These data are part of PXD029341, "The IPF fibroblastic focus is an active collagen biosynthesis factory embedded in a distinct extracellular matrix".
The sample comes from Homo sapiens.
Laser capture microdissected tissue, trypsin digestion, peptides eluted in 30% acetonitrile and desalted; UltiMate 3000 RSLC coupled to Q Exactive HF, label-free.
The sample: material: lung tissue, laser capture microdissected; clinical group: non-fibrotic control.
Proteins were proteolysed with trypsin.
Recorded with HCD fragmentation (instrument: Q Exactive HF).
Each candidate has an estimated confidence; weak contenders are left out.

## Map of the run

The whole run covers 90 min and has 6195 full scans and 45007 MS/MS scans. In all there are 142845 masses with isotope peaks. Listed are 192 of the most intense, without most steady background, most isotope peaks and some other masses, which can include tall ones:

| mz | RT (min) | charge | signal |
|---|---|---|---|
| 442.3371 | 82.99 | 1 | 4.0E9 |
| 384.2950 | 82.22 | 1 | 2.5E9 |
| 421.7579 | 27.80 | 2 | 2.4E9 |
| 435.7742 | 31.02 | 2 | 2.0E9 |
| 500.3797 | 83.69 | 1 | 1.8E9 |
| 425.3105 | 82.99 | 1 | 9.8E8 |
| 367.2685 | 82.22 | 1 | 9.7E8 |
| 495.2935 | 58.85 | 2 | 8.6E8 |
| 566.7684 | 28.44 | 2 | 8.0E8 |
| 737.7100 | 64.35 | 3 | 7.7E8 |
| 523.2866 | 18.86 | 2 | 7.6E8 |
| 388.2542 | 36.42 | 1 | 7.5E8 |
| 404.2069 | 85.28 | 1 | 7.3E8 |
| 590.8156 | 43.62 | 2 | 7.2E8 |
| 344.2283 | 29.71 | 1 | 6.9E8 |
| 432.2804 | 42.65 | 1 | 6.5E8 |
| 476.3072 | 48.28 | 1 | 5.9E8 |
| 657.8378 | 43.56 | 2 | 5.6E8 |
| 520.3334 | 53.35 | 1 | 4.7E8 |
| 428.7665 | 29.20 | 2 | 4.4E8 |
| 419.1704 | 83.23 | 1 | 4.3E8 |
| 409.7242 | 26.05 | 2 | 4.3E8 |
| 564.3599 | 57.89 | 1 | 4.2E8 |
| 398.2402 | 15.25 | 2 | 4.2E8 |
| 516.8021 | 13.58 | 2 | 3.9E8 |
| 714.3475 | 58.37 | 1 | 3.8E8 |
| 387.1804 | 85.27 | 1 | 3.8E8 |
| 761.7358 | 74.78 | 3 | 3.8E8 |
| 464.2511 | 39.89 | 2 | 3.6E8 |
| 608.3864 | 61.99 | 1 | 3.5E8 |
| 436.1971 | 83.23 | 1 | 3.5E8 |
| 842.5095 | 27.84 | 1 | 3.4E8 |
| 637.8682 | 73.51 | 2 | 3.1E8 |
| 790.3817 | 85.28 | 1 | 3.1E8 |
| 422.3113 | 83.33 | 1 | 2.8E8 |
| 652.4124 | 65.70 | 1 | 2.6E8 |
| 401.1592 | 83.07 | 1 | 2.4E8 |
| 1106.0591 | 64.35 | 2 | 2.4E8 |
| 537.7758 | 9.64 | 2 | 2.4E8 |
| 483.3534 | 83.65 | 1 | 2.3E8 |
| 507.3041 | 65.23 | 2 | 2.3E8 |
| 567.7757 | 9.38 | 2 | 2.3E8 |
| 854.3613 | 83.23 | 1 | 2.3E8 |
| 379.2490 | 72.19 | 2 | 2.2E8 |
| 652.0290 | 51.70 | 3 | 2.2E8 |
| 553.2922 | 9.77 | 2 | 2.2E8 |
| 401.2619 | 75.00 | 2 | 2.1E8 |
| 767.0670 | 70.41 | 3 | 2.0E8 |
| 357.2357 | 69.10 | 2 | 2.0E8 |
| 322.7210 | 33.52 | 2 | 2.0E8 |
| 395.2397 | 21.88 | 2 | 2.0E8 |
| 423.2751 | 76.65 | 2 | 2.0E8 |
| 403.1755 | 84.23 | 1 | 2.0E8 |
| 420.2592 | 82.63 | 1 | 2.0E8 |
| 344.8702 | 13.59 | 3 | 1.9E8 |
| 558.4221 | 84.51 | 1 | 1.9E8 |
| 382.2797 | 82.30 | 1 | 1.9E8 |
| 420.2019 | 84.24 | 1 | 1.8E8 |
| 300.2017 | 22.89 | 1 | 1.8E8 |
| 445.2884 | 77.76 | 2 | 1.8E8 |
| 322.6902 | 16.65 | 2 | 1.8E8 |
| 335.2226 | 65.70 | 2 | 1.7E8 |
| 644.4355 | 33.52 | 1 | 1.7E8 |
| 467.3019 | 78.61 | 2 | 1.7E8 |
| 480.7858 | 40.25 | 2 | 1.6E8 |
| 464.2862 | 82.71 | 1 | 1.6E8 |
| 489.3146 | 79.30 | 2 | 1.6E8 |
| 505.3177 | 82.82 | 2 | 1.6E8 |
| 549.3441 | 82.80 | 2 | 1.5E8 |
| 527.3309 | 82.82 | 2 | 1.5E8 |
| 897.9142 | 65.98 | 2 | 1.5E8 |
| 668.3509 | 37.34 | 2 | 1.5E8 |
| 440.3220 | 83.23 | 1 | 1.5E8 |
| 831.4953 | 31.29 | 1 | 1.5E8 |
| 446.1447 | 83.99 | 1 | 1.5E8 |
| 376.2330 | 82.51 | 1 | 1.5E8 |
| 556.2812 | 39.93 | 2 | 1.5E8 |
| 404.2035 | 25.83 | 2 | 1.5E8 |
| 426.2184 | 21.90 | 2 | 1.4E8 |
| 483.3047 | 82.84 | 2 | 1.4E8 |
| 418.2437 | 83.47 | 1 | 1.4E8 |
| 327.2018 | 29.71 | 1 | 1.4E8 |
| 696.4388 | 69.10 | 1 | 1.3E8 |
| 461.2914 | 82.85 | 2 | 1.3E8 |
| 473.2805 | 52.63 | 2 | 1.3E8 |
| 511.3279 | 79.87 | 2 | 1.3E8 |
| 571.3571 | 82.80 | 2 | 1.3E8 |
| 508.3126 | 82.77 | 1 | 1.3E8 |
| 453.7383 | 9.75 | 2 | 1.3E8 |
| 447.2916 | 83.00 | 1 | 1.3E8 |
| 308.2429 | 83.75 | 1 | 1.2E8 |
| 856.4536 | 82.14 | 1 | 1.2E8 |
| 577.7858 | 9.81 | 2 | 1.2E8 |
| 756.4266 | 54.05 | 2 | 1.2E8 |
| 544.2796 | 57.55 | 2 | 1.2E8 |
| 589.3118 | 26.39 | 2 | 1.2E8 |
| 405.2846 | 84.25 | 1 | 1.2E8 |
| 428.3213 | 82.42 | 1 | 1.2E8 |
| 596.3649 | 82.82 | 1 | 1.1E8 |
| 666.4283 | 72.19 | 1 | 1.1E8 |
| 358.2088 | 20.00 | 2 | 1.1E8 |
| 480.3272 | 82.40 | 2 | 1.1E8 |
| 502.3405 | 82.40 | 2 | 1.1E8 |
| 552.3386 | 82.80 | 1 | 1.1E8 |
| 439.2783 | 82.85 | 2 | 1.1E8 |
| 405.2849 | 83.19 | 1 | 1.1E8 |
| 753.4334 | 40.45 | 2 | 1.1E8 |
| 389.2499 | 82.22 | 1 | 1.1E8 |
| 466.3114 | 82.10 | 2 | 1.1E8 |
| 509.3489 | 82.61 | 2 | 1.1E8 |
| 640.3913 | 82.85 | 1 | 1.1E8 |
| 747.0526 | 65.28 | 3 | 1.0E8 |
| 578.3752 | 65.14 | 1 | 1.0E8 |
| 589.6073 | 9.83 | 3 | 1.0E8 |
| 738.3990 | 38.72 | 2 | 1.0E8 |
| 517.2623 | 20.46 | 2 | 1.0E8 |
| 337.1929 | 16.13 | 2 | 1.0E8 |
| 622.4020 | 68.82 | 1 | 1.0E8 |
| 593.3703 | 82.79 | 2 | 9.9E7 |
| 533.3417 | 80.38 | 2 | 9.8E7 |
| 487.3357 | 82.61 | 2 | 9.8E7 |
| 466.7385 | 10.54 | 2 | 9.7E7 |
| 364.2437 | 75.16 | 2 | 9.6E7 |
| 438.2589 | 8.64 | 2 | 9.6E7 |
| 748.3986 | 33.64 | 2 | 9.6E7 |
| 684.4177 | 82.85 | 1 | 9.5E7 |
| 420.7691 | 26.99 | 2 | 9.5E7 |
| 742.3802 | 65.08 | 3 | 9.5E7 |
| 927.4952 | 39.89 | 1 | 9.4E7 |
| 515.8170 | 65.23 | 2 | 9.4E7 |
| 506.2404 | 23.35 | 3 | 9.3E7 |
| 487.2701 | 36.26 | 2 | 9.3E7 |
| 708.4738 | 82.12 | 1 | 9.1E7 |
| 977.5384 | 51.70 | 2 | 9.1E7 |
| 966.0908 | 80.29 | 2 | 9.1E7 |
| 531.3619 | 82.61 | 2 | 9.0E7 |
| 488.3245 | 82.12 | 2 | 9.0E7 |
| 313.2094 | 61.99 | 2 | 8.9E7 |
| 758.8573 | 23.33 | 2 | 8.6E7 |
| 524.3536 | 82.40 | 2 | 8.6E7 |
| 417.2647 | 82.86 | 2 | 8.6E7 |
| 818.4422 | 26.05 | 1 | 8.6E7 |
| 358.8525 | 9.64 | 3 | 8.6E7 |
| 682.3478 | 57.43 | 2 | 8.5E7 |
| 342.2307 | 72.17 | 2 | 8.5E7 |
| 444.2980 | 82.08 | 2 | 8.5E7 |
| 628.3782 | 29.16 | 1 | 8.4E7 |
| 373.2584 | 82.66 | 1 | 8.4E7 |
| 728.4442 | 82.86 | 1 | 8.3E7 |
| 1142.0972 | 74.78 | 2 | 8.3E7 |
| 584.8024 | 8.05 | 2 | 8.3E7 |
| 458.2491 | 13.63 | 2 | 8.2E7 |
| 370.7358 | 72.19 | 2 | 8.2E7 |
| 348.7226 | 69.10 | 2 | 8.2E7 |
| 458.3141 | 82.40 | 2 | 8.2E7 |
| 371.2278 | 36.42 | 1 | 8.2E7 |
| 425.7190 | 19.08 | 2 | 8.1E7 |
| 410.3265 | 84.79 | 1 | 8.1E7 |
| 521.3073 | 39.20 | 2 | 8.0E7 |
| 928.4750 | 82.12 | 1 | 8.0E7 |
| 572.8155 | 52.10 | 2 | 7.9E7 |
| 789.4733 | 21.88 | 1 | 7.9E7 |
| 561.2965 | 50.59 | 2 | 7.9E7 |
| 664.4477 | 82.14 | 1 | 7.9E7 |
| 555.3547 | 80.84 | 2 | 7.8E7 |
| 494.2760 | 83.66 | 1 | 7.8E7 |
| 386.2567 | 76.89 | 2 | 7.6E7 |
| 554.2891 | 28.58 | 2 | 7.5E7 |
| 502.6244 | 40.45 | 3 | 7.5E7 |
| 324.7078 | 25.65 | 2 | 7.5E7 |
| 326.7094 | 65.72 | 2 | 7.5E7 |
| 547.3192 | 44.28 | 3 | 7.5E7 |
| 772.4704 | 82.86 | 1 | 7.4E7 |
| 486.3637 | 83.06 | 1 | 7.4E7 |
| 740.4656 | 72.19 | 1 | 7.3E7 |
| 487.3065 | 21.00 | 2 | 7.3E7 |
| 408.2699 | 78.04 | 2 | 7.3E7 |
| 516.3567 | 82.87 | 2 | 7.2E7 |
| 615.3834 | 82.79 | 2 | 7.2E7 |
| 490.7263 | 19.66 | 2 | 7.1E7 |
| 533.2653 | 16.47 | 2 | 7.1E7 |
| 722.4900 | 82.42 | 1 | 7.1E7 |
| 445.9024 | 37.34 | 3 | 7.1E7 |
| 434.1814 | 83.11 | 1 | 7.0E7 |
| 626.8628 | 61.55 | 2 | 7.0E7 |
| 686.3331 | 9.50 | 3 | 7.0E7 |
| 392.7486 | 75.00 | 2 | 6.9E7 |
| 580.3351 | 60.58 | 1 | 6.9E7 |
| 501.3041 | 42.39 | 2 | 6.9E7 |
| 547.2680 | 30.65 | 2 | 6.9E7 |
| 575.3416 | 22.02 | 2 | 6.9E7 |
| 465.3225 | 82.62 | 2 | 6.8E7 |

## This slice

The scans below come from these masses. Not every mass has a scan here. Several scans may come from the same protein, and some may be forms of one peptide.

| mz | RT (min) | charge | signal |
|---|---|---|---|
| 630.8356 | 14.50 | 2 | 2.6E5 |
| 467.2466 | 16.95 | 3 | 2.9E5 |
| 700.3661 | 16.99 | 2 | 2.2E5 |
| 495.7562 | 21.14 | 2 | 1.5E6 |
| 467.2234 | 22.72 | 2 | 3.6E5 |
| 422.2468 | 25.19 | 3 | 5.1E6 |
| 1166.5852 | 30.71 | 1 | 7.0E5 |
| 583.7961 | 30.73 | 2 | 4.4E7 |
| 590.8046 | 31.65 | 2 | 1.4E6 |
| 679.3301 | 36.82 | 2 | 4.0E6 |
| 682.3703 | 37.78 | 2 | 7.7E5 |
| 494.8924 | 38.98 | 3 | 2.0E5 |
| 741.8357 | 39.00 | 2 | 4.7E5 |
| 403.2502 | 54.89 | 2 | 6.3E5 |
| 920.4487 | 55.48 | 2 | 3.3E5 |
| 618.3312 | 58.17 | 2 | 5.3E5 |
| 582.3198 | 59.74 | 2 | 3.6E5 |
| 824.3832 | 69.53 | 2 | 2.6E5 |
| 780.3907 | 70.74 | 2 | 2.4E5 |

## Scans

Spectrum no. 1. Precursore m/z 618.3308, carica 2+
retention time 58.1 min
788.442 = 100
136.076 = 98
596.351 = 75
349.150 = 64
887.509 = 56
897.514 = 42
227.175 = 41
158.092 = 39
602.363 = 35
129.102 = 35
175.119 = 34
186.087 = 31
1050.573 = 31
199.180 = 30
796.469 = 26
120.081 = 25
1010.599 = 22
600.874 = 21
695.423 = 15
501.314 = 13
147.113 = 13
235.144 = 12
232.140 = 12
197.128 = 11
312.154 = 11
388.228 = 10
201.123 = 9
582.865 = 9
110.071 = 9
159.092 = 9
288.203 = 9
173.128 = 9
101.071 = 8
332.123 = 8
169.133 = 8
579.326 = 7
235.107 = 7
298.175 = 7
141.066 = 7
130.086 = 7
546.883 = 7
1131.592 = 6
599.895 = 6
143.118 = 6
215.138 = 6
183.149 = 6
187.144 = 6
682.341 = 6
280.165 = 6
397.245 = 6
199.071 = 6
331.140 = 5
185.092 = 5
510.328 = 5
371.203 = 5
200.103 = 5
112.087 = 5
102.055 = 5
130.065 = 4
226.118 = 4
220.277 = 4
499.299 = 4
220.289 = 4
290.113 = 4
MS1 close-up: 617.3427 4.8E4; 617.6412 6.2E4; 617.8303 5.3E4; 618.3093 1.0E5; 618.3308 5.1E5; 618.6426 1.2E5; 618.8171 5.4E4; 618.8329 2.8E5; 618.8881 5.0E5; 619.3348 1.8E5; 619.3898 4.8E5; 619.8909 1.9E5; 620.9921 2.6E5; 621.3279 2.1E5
Best hit: NAYVWTLK[Formyl]GR 90%
From: Actin-related protein 2/3 complex subunit 1B (ARPC1B, O15143)
Fragment annotation: y6 = 788.442, immonium Y = 136.076, b3 = 349.150, y7 = 887.509, a2 = 158.092, y5 = 602.363, y1 = 175.119, b2 = 186.087, y8 = 1050.573, y4 = 501.314, y2 = 232.140, int. TL-H2O = 197.128, y3 = 388.228, immonium W = 159.092, b3-NH3 = 332.123, int. AY = 235.107, int. TL = 215.138, int. TL-CO = 187.144, b3-H2O = 331.140, y3-NH3 = 371.203, immonium R-NH3 = 112.087

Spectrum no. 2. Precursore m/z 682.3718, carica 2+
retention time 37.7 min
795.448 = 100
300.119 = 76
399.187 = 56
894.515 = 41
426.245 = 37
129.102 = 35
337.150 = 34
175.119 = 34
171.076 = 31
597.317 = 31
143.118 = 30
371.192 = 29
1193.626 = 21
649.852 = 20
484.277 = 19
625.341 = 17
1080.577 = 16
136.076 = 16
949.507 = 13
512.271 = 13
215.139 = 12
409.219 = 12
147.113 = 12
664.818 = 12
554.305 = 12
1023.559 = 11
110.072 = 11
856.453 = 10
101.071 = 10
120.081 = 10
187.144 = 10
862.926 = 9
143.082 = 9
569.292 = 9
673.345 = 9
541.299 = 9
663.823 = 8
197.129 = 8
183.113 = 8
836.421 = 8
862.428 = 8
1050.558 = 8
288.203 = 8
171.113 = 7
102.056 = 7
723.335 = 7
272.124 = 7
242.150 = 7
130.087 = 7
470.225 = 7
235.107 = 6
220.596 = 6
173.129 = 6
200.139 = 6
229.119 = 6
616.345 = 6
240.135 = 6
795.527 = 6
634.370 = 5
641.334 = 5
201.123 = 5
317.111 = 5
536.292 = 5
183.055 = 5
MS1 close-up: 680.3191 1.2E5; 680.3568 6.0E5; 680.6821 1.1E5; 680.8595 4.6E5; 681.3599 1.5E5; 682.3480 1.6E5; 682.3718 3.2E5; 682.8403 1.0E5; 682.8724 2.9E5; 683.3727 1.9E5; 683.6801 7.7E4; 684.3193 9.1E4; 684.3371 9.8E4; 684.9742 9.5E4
Best hit: GLP[Oxidation]GEVLGAQPGPR 90%
From: Collagen alpha-2(IV) chain (COL4A2, P08572)
Fragment annotation: y8 = 795.448, int. P[Oxidation]GE = 300.119, int. P[Oxidation]GEV = 399.187, y9 = 894.515, y4 = 426.245, y1 = 175.119, y12++ = 597.317, a2 = 143.118, y12 = 1193.626, y6 = 625.341, y11 = 1080.577, int. P[Oxidation]GEVL = 512.271, y4-NH3 = 409.219, y5 = 554.305, y10 = 1023.559, immonium Q = 101.071, b6 = 569.292, a6 = 541.299, b2 = 171.113, immonium E = 102.056, int. LGA = 242.150, b5 = 470.225

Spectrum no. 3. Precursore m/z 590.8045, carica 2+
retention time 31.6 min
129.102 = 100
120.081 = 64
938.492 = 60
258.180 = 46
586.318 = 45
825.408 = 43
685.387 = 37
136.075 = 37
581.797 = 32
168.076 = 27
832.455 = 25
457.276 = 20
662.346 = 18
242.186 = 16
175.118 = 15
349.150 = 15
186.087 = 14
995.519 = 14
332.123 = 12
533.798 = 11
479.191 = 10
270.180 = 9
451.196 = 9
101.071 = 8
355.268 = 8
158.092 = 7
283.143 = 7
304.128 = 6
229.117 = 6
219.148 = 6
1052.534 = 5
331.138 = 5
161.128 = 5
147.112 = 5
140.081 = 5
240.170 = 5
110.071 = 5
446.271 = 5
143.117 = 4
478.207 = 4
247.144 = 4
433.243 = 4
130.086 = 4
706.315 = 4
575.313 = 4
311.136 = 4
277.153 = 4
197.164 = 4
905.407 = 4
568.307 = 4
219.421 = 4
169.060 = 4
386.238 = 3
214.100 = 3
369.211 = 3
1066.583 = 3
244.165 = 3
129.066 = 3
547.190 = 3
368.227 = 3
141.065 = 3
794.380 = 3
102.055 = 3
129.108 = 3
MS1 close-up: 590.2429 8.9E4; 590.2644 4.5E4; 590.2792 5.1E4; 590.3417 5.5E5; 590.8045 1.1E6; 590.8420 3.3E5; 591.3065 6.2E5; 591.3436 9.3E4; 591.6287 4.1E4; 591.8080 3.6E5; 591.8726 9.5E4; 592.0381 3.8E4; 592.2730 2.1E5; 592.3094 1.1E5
Best hit: unknown

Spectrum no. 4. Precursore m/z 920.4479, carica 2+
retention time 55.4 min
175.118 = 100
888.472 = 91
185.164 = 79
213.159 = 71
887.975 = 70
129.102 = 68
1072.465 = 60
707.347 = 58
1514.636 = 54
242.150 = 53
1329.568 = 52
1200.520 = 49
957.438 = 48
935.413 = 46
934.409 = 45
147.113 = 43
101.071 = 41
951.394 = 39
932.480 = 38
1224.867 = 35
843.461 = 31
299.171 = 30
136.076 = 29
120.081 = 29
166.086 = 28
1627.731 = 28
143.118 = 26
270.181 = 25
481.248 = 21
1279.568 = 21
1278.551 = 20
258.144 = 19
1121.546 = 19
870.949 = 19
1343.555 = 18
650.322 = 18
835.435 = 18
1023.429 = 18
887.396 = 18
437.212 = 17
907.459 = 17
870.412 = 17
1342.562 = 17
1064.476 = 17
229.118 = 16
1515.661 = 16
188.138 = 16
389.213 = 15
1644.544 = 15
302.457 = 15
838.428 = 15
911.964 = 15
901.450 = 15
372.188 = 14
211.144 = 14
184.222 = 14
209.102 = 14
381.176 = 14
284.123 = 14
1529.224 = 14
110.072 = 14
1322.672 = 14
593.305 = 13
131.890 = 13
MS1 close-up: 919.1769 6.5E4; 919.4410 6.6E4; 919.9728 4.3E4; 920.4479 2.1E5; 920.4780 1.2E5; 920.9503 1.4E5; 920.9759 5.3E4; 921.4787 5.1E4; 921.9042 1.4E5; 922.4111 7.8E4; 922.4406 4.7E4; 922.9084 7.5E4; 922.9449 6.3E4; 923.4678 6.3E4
Best hit: IVLGQEQDSYGGK[Formyl]FDR 90%
From: Serum amyloid P-component (APCS, P02743)
Fragment annotation: y1 = 175.118, a2 = 185.164, b2 = 213.159, y9 = 1072.465, y6 = 707.347, y13 = 1514.636, y11 = 1329.568, y10 = 1200.520, y8 = 957.438, immonium Q = 101.071, int. LGQ = 299.171, immonium Y = 136.076, immonium F = 120.081, y14 = 1627.731, int. VLG = 270.181, y5 = 650.322, y3 = 437.212, y7 = 870.412, y4 = 593.305

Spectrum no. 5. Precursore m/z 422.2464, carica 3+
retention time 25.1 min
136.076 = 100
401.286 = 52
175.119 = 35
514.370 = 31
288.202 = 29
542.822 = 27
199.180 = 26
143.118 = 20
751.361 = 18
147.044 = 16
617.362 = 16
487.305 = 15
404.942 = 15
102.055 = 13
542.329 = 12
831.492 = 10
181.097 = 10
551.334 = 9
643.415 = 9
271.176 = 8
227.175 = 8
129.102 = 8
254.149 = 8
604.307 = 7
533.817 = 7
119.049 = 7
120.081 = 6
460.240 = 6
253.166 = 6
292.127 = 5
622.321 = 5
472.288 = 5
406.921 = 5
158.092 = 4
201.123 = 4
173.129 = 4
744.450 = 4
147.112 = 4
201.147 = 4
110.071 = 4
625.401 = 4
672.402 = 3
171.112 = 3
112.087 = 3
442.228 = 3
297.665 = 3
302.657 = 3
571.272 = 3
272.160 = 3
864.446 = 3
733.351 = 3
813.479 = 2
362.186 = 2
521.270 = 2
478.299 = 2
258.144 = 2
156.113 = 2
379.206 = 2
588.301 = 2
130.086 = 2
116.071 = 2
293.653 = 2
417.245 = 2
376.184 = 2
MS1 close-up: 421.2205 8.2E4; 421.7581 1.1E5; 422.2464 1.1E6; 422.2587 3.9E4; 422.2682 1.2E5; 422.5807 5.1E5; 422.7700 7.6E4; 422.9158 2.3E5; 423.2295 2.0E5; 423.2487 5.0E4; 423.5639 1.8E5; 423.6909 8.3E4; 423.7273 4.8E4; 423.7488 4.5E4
Best hit: not identified

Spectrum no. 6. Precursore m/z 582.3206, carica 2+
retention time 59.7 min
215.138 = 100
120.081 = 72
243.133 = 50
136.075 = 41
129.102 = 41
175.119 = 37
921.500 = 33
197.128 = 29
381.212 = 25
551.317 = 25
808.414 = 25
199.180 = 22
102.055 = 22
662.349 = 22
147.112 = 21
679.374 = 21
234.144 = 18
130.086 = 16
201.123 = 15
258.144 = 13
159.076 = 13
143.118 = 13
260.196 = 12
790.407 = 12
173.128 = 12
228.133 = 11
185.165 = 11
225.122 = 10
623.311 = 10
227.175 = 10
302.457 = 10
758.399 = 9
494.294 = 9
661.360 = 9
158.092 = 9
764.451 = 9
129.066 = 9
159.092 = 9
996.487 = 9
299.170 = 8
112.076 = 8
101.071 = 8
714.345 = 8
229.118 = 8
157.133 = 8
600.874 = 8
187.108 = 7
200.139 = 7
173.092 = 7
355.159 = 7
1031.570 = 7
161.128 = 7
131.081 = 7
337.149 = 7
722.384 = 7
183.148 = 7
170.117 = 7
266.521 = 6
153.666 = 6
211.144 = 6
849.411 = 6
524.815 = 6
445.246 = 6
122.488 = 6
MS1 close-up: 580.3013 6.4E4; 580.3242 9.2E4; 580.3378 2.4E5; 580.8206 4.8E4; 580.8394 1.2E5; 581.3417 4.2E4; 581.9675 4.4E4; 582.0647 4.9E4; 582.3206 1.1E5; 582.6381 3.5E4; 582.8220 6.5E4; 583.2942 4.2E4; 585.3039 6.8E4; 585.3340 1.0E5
Best hit: EILEQGLFSK 99%
From: Protein HTATIP2 (HTATIP2, Q9BUP3)
Fragment annotation: a2 = 215.138, immonium F = 120.081, b2 = 243.133, y1-H2O = 129.102, y8 = 921.500, y3 = 381.212, y5 = 551.317, y7 = 808.414, int. IL-CO = 199.180, a1 = 102.055, y6-NH3 = 662.349, y1 = 147.112, y6 = 679.374, y2 = 234.144, y1-NH3 = 130.086, y7-H2O = 790.407, b2-H2O = 225.122, int. IL = 227.175, y4 = 494.294, y6-H2O = 661.360, int. QGL = 299.170, immonium Q = 101.071

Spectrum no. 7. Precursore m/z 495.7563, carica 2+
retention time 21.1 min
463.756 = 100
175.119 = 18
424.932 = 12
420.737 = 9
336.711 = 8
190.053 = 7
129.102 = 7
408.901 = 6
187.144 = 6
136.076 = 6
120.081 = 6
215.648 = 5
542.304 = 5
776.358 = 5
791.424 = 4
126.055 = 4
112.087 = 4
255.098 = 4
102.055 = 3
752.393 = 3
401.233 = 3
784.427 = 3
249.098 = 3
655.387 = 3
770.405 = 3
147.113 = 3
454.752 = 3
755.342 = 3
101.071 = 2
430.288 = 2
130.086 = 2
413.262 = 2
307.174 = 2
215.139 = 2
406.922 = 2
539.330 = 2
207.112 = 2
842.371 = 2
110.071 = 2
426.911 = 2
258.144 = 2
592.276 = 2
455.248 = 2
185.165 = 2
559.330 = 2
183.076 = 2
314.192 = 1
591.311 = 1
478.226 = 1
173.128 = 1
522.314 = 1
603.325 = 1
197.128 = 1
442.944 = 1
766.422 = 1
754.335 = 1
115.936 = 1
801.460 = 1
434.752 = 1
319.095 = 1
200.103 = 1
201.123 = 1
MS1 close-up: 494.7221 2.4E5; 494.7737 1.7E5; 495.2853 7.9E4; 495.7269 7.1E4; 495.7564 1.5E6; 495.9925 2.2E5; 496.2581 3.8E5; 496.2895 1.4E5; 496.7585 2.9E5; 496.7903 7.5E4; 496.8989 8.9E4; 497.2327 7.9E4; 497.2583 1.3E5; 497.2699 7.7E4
Best hit: [Acetyl]-M[Oxidation]ELEVRR 99%
From: Aldehyde dehydrogenase family 3 member A2 (ALDH3A2, P51648)
Fragment annotation: parent-CH4SO++ = 463.756, y1 = 175.119, y5++ = 336.711, b1 = 190.053, y4-NH3 = 542.304, immonium R-NH3 = 112.087, b2-CH4SO = 255.098, immonium E = 102.055, b6-CH4SO = 752.393, y6++ = 401.233, y6-NH3 = 784.427, y5-NH3 = 655.387, y3 = 430.288, y3-NH3 = 413.262, y4 = 559.330, y2-NH3 = 314.192, y6 = 801.460, b2 = 319.095

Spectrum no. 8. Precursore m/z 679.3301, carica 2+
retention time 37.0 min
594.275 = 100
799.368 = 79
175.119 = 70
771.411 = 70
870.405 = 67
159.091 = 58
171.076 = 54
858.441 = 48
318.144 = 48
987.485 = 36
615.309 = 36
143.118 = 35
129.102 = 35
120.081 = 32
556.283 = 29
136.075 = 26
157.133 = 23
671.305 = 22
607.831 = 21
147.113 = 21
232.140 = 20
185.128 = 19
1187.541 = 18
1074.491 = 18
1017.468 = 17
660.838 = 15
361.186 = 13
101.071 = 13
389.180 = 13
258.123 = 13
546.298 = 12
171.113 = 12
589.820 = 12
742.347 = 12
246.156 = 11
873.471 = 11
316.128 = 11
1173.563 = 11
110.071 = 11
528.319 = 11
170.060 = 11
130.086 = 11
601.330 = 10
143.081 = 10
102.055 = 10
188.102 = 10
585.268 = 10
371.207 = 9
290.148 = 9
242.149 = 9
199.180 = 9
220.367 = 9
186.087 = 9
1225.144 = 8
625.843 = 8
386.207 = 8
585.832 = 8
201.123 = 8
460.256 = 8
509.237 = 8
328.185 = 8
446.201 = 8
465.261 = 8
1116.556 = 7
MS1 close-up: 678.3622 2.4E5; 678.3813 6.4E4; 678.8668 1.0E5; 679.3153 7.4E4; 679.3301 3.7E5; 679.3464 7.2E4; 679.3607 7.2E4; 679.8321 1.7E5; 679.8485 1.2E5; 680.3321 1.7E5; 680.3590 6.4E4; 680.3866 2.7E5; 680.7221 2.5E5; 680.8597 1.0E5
Best hit: GIP[Oxidation]GFAGADGGP[Oxidation]GPR 70%; or other 30%
From: Collagen alpha-2(IV) chain (COL4A2, P08572), if the peptide is right
Fragment annotation: y13++ = 594.275, y9 = 799.368, y1 = 175.119, y10 = 870.405, int. P[Oxidation]GF = 318.144, a2 = 143.118, immonium F = 120.081, y6 = 556.283, y7 = 671.305, y13 = 1187.541, y12 = 1074.491, y11 = 1017.468, int. P[Oxidation]GFA = 389.180, b2 = 171.113, y8 = 742.347, y13-H2O++ = 585.268, y11++ = 509.237, int. P[Oxidation]GFAG = 446.201

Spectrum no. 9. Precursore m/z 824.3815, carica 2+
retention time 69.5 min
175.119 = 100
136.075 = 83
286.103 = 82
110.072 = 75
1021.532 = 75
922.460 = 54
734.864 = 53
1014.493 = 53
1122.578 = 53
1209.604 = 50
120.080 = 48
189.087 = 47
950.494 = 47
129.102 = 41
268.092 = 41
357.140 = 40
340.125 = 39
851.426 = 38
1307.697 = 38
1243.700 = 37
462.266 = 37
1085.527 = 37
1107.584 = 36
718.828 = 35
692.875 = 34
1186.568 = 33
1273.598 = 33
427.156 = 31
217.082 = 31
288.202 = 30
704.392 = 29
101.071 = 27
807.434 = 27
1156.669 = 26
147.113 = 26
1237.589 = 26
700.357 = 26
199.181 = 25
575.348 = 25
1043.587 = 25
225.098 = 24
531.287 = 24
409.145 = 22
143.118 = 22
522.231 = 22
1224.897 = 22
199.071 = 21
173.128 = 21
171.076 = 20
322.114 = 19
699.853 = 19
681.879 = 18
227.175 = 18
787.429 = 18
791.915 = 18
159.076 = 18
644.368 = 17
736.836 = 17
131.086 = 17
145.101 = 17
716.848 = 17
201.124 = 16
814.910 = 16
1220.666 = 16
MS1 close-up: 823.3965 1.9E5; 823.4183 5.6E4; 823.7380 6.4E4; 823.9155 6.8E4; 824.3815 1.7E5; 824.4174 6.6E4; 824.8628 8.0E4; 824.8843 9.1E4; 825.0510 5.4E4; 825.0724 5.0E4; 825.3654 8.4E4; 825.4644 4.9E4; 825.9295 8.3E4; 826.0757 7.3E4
Best hit: DTSASTAYM[Oxidation]ELSSLR 99%
From: Immunoglobulin heavy variable 1-3 (IGHV1-3, A0A0C4DH29)
Fragment annotation: y1 = 175.119, immonium Y = 136.075, b3-H2O = 286.103, y9-CH4SO = 1021.532, y8 = 1014.493, y10-CH4SO = 1122.578, y11-CH4SO = 1209.604, a2 = 189.087, y8-CH4SO = 950.494, b4-H2O = 357.140, y7 = 851.426, y4 = 462.266, y9 = 1085.527, y10 = 1186.568, y11 = 1273.598, b2 = 217.082, y2 = 288.202, y6 = 704.392, y5 = 575.348, b2-H2O = 199.071, y7-CH4SO = 787.429

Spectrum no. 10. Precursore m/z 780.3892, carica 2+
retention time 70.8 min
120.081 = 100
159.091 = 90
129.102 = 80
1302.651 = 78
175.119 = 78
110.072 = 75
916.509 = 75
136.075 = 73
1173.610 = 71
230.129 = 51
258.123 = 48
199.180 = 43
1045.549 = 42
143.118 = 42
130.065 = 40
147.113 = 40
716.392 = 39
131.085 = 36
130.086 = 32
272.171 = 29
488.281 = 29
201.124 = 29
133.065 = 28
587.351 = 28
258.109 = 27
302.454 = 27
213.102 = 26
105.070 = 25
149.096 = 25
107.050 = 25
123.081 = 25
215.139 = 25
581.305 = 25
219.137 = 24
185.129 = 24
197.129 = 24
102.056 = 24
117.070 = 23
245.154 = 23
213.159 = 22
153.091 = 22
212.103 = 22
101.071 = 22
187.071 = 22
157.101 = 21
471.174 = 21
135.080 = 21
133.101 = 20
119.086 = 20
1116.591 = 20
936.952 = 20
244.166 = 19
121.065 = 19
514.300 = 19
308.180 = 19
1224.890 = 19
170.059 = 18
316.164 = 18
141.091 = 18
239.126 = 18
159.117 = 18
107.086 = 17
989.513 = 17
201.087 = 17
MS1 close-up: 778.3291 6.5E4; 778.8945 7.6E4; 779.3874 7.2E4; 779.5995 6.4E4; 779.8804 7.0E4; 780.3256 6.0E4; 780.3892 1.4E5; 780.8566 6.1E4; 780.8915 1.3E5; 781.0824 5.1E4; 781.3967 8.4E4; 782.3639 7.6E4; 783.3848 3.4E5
Best hit: WAEGAESLEVLAER 99%
From: [F-actin]-monooxygenase MICAL1 (MICAL1, Q8TDZ2)
Fragment annotation: immonium W = 159.091, y12 = 1302.651, y1 = 175.119, y8 = 916.509, y11 = 1173.610, a2 = 230.129, b2 = 258.123, y9 = 1045.549, y6 = 716.392, y4 = 488.281, y5 = 587.351, int. AEG = 258.109, immonium E = 102.056, y10 = 1116.591

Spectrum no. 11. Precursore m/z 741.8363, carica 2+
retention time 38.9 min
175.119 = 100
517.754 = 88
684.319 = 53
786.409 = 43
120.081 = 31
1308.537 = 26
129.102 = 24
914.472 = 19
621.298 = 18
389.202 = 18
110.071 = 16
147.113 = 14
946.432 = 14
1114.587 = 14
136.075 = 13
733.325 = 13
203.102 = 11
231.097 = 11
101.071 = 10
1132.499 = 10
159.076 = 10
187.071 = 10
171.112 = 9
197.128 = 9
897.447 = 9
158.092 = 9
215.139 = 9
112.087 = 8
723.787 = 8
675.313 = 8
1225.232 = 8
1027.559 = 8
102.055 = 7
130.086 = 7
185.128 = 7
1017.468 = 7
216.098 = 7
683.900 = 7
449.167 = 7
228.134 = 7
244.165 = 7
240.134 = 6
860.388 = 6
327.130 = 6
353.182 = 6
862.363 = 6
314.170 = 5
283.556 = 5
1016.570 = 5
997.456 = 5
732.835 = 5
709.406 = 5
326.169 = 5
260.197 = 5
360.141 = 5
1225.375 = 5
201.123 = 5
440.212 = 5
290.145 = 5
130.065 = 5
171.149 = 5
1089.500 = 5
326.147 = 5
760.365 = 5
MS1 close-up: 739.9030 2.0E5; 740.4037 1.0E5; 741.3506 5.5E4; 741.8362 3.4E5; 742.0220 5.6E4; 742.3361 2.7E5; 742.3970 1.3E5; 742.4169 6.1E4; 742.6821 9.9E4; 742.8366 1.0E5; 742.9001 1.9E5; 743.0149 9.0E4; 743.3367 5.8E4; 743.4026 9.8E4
Best hit: DAFDAGERPSFDR 99%
From: Rho GTPase-activating protein 25 (ARHGAP25, P42331)
Fragment annotation: y1 = 175.119, y9++ = 517.754, y12++ = 684.319, immonium F = 120.081, b12 = 1308.537, y5 = 621.298, y6++ = 389.202, y8-NH3 = 946.432, parent-NH3++ = 733.325, y10-NH3 = 1132.499, a2 = 159.076, b2 = 187.071, y1-NH3 = 158.092, immonium R-NH3 = 112.087, y12-H2O++ = 675.313, immonium E = 102.055, y9-NH3 = 1017.468, b4 = 449.167, b8 = 862.363, parent-H2O++ = 732.835, y2 = 290.145, y6-NH3 = 760.365

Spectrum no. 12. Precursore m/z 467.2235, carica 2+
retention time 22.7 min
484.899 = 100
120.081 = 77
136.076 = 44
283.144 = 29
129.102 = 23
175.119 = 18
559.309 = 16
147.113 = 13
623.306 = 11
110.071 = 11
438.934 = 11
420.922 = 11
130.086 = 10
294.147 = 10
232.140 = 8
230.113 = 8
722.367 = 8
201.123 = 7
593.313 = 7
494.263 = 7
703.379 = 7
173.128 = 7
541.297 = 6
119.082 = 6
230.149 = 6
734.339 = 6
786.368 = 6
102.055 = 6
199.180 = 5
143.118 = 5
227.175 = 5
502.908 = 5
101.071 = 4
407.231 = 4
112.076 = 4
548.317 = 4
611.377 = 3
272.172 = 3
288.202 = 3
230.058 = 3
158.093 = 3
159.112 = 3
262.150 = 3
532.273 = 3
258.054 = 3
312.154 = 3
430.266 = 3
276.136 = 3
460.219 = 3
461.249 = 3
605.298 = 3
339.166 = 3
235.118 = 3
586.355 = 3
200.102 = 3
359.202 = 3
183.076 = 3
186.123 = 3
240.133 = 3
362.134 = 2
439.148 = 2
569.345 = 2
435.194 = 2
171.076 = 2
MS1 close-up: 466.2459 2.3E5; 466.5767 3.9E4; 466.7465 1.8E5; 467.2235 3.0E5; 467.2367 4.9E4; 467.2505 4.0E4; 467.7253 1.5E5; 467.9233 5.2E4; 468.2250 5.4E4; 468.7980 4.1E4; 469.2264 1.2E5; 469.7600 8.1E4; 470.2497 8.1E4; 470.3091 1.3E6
Best hit: FYESIM[Oxidation]K 99%
From: Dedicator of cytokinesis protein 2 (DOCK2, Q92608)
Fragment annotation: immonium F = 120.081, immonium Y = 136.076, a2 = 283.144, y1-H2O = 129.102, y5-CH4SO = 559.309, y1 = 147.113, y5 = 623.306, y1-NH3 = 130.086, y2 = 294.147, y6-CH4SO = 722.367, y4 = 494.263, y2-CH4SO = 230.149, y6 = 786.368, immonium E = 102.055, y3 = 407.231, y5++ = 312.154, y4-CH4SO = 430.266, y2-H2O = 276.136, y5-H2O = 605.298

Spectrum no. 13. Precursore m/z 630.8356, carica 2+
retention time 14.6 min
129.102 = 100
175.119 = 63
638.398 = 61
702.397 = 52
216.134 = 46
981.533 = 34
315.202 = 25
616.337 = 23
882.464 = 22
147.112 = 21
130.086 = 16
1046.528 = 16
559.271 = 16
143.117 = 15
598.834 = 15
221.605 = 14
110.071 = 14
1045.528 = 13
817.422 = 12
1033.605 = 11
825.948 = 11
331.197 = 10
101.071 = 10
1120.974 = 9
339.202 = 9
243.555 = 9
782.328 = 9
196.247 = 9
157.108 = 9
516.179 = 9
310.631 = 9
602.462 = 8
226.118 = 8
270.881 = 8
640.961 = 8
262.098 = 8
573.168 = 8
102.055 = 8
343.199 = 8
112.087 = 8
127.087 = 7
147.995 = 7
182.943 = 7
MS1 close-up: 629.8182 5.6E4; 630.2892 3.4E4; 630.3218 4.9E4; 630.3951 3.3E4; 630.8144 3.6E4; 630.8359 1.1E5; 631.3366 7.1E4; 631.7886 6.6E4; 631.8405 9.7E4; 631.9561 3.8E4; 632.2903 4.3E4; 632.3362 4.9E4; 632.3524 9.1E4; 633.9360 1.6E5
Best hit: SKVEDPAVIM[Oxidation]R 99%
From: Rho GTPase-activating protein 25 (ARHGAP25, P42331)
Fragment annotation: y1 = 175.119, y6-CH4SO = 638.398, y6 = 702.397, b2 = 216.134, y9-CH4SO = 981.533, b3 = 315.202, y8-CH4SO = 882.464, y9 M+1 = 1046.528, b5 = 559.271, parent-CH4SO++ = 598.834, y9 = 1045.528, y7 = 817.422, y1-H2O = 157.108, immonium E = 102.055, immonium R-NH3 = 112.087

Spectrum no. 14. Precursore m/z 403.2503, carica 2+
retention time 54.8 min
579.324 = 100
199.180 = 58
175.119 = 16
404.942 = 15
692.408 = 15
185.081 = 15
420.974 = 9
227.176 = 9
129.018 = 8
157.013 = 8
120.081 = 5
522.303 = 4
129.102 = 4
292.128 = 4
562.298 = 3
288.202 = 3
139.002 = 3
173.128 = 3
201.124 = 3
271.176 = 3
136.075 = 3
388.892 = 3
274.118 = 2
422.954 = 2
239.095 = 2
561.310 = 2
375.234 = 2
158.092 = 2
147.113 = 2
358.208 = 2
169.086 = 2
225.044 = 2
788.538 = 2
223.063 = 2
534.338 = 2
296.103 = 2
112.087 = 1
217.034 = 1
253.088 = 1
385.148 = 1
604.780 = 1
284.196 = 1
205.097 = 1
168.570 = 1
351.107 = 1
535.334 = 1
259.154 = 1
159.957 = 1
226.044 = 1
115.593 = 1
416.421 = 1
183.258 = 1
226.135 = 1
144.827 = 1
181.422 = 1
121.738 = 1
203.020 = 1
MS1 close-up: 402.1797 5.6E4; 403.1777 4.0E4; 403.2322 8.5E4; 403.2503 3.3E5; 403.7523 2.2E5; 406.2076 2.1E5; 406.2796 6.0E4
Best hit: LIGFSIR 99%
From: Dedicator of cytokinesis protein 2 (DOCK2, Q92608)
Fragment annotation: y5 = 579.324, a2 = 199.180, y1 = 175.119, y6 = 692.408, b2 = 227.176, immonium F = 120.081, y4 = 522.303, int. GFS = 292.128, y5-NH3 = 562.298, y2 = 288.202, int. SI-CO = 173.128, int. SI = 201.124, y2-NH3 = 271.176, int. GFS-H2O = 274.118, y5-H2O = 561.310, y3 = 375.234, y1-NH3 = 158.092, y3-NH3 = 358.208, immonium R-NH3 = 112.087, b3 = 284.196, int. GF = 205.097

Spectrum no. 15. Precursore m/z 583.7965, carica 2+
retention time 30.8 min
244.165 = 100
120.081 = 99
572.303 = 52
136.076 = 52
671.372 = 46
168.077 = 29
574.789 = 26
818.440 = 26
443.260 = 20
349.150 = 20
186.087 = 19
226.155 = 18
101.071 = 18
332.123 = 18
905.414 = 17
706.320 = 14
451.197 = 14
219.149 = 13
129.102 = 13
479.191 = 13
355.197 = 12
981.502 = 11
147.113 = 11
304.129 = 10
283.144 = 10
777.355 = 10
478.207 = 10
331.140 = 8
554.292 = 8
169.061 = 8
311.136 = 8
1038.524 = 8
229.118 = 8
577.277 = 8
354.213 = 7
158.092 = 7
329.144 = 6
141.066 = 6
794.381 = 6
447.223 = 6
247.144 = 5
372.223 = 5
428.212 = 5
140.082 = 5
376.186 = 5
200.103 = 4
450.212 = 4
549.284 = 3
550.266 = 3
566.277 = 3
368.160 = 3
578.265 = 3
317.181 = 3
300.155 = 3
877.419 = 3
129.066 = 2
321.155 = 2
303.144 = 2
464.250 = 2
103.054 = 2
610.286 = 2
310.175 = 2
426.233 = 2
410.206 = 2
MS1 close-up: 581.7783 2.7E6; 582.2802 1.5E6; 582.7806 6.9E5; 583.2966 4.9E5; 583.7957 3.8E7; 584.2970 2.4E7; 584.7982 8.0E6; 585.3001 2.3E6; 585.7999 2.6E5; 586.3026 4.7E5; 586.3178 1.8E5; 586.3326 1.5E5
Best hit: QGYFVEAQPK 99%
From: Serum amyloid P-component (APCS, P02743)
Fragment annotation: y2 = 244.165, immonium F = 120.081, y5 = 572.303, immonium Y = 136.076, y6 = 671.372, b2-H2O = 168.077, parent-H2O++ = 574.789, y7 = 818.440, y4 = 443.260, b3 = 349.150, b2 = 186.087, y2-H2O = 226.155, a1 = 101.071, b3-NH3 = 332.123, b8-H2O = 905.414, b6-H2O = 706.320, int. FV-CO = 219.149, y1-H2O = 129.102, b4-NH3 = 479.191, y3-NH3 = 355.197, y8 = 981.502, y1 = 147.113, int. YF-CO = 283.144, b7-H2O = 777.355, b4-H2O = 478.207, b3-H2O = 331.140, y5-H2O = 554.292, b2-NH3 = 169.061, int. YF = 311.136, y9 = 1038.524, int. VE = 229.118, b5-H2O = 577.277, y3-H2O = 354.213, a2 = 158.092, int. EAQ = 329.144, int. FVEA = 447.223, int. FV = 247.144, y3 = 372.223, int. VEAQ = 428.212, int. FVE = 376.186, int. AQ = 200.103, int. GYF = 368.160, b5-NH3 = 578.265, int. VEA = 300.155, a3 = 321.155, y4-NH3 = 426.233, int. YFV = 410.206

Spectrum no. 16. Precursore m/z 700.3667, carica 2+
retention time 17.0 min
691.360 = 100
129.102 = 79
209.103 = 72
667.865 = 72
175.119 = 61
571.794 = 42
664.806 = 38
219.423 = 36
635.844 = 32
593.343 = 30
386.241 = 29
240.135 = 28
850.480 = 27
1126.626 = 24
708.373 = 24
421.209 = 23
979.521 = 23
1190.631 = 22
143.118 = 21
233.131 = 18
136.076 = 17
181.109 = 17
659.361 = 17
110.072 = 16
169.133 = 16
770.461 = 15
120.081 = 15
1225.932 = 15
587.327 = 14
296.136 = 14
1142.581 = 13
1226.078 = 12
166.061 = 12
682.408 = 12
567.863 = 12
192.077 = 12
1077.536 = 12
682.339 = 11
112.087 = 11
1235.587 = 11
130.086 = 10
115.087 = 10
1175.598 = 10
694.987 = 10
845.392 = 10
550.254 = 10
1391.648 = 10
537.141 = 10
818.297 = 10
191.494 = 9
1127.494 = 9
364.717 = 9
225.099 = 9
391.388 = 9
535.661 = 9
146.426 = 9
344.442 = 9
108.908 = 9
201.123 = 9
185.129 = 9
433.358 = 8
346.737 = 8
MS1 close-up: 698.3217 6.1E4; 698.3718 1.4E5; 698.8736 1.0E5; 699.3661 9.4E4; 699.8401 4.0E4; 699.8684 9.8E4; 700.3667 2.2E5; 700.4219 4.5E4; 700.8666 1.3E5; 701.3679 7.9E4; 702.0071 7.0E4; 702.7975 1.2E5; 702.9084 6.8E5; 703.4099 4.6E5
Best hit: EKYEK[Methyl]DIAAYR 90%
From: High mobility group protein B1 (HMGB1, P09429) (or a close relative)
Fragment annotation: parent-H2O++ = 691.360, y1 = 175.119, y9++ = 571.794, y10++ = 635.844, y5 = 593.343, b2-H2O = 240.135, y7 = 850.480, y6 = 708.373, b3 = 421.209, y8 = 979.521, immonium Y = 136.076, y9 = 1142.581, immonium R-NH3 = 112.087, b4 = 550.254

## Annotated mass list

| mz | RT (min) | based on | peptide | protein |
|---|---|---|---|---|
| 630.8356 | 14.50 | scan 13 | SKVEDPAVIM[Oxidation]R | ARHGAP25 |
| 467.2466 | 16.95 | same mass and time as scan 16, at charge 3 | EKYEK[Methyl]DIAAYR | HMGB1 (or a close relative) |
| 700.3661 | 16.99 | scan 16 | EKYEK[Methyl]DIAAYR | HMGB1 (or a close relative) |
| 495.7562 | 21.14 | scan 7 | [Acetyl]-M[Oxidation]ELEVRR | ALDH3A2 |
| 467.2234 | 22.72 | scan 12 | FYESIM[Oxidation]K | DOCK2 |
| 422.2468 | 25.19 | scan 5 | unassigned | - |
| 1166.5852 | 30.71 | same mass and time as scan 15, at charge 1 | QGYFVEAQPK | APCS |
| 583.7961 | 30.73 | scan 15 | QGYFVEAQPK | APCS |
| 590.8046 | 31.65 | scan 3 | unassigned | - |
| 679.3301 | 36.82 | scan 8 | GIP[Oxidation]GFAGADGGP[Oxidation]GPR (uncertain) | COL4A2, if the peptide is right |
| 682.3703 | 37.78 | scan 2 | GLP[Oxidation]GEVLGAQPGPR | COL4A2 |
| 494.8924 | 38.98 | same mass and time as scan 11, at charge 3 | DAFDAGERPSFDR | ARHGAP25 |
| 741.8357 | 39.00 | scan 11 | DAFDAGERPSFDR | ARHGAP25 |
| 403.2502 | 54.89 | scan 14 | LIGFSIR | DOCK2 |
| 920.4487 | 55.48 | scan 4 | IVLGQEQDSYGGK[Formyl]FDR | APCS |
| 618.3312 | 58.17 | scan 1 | NAYVWTLK[Formyl]GR | ARPC1B |
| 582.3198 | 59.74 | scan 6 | EILEQGLFSK | HTATIP2 |
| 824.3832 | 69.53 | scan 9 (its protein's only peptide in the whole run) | DTSASTAYM[Oxidation]ELSSLR | IGHV1-3 (rests on one peptide) |
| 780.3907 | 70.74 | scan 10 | WAEGAESLEVLAER | MICAL1 |

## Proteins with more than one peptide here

- Scans 4 and 15: 2 peptides of Serum amyloid P-component (APCS, P02743). These scans cover residues 140-165 of its 223 residues.
- Scans 11 and 13: 2 peptides of Rho GTPase-activating protein 25 (ARHGAP25, P42331). These scans cover residues 212-224 and 323-333 of its 645 residues.
- Scans 12 and 14: 2 peptides of Dedicator of cytokinesis protein 2 (DOCK2, Q92608). These scans cover residues 1065-1071 and 1328-1334 of its 1830 residues.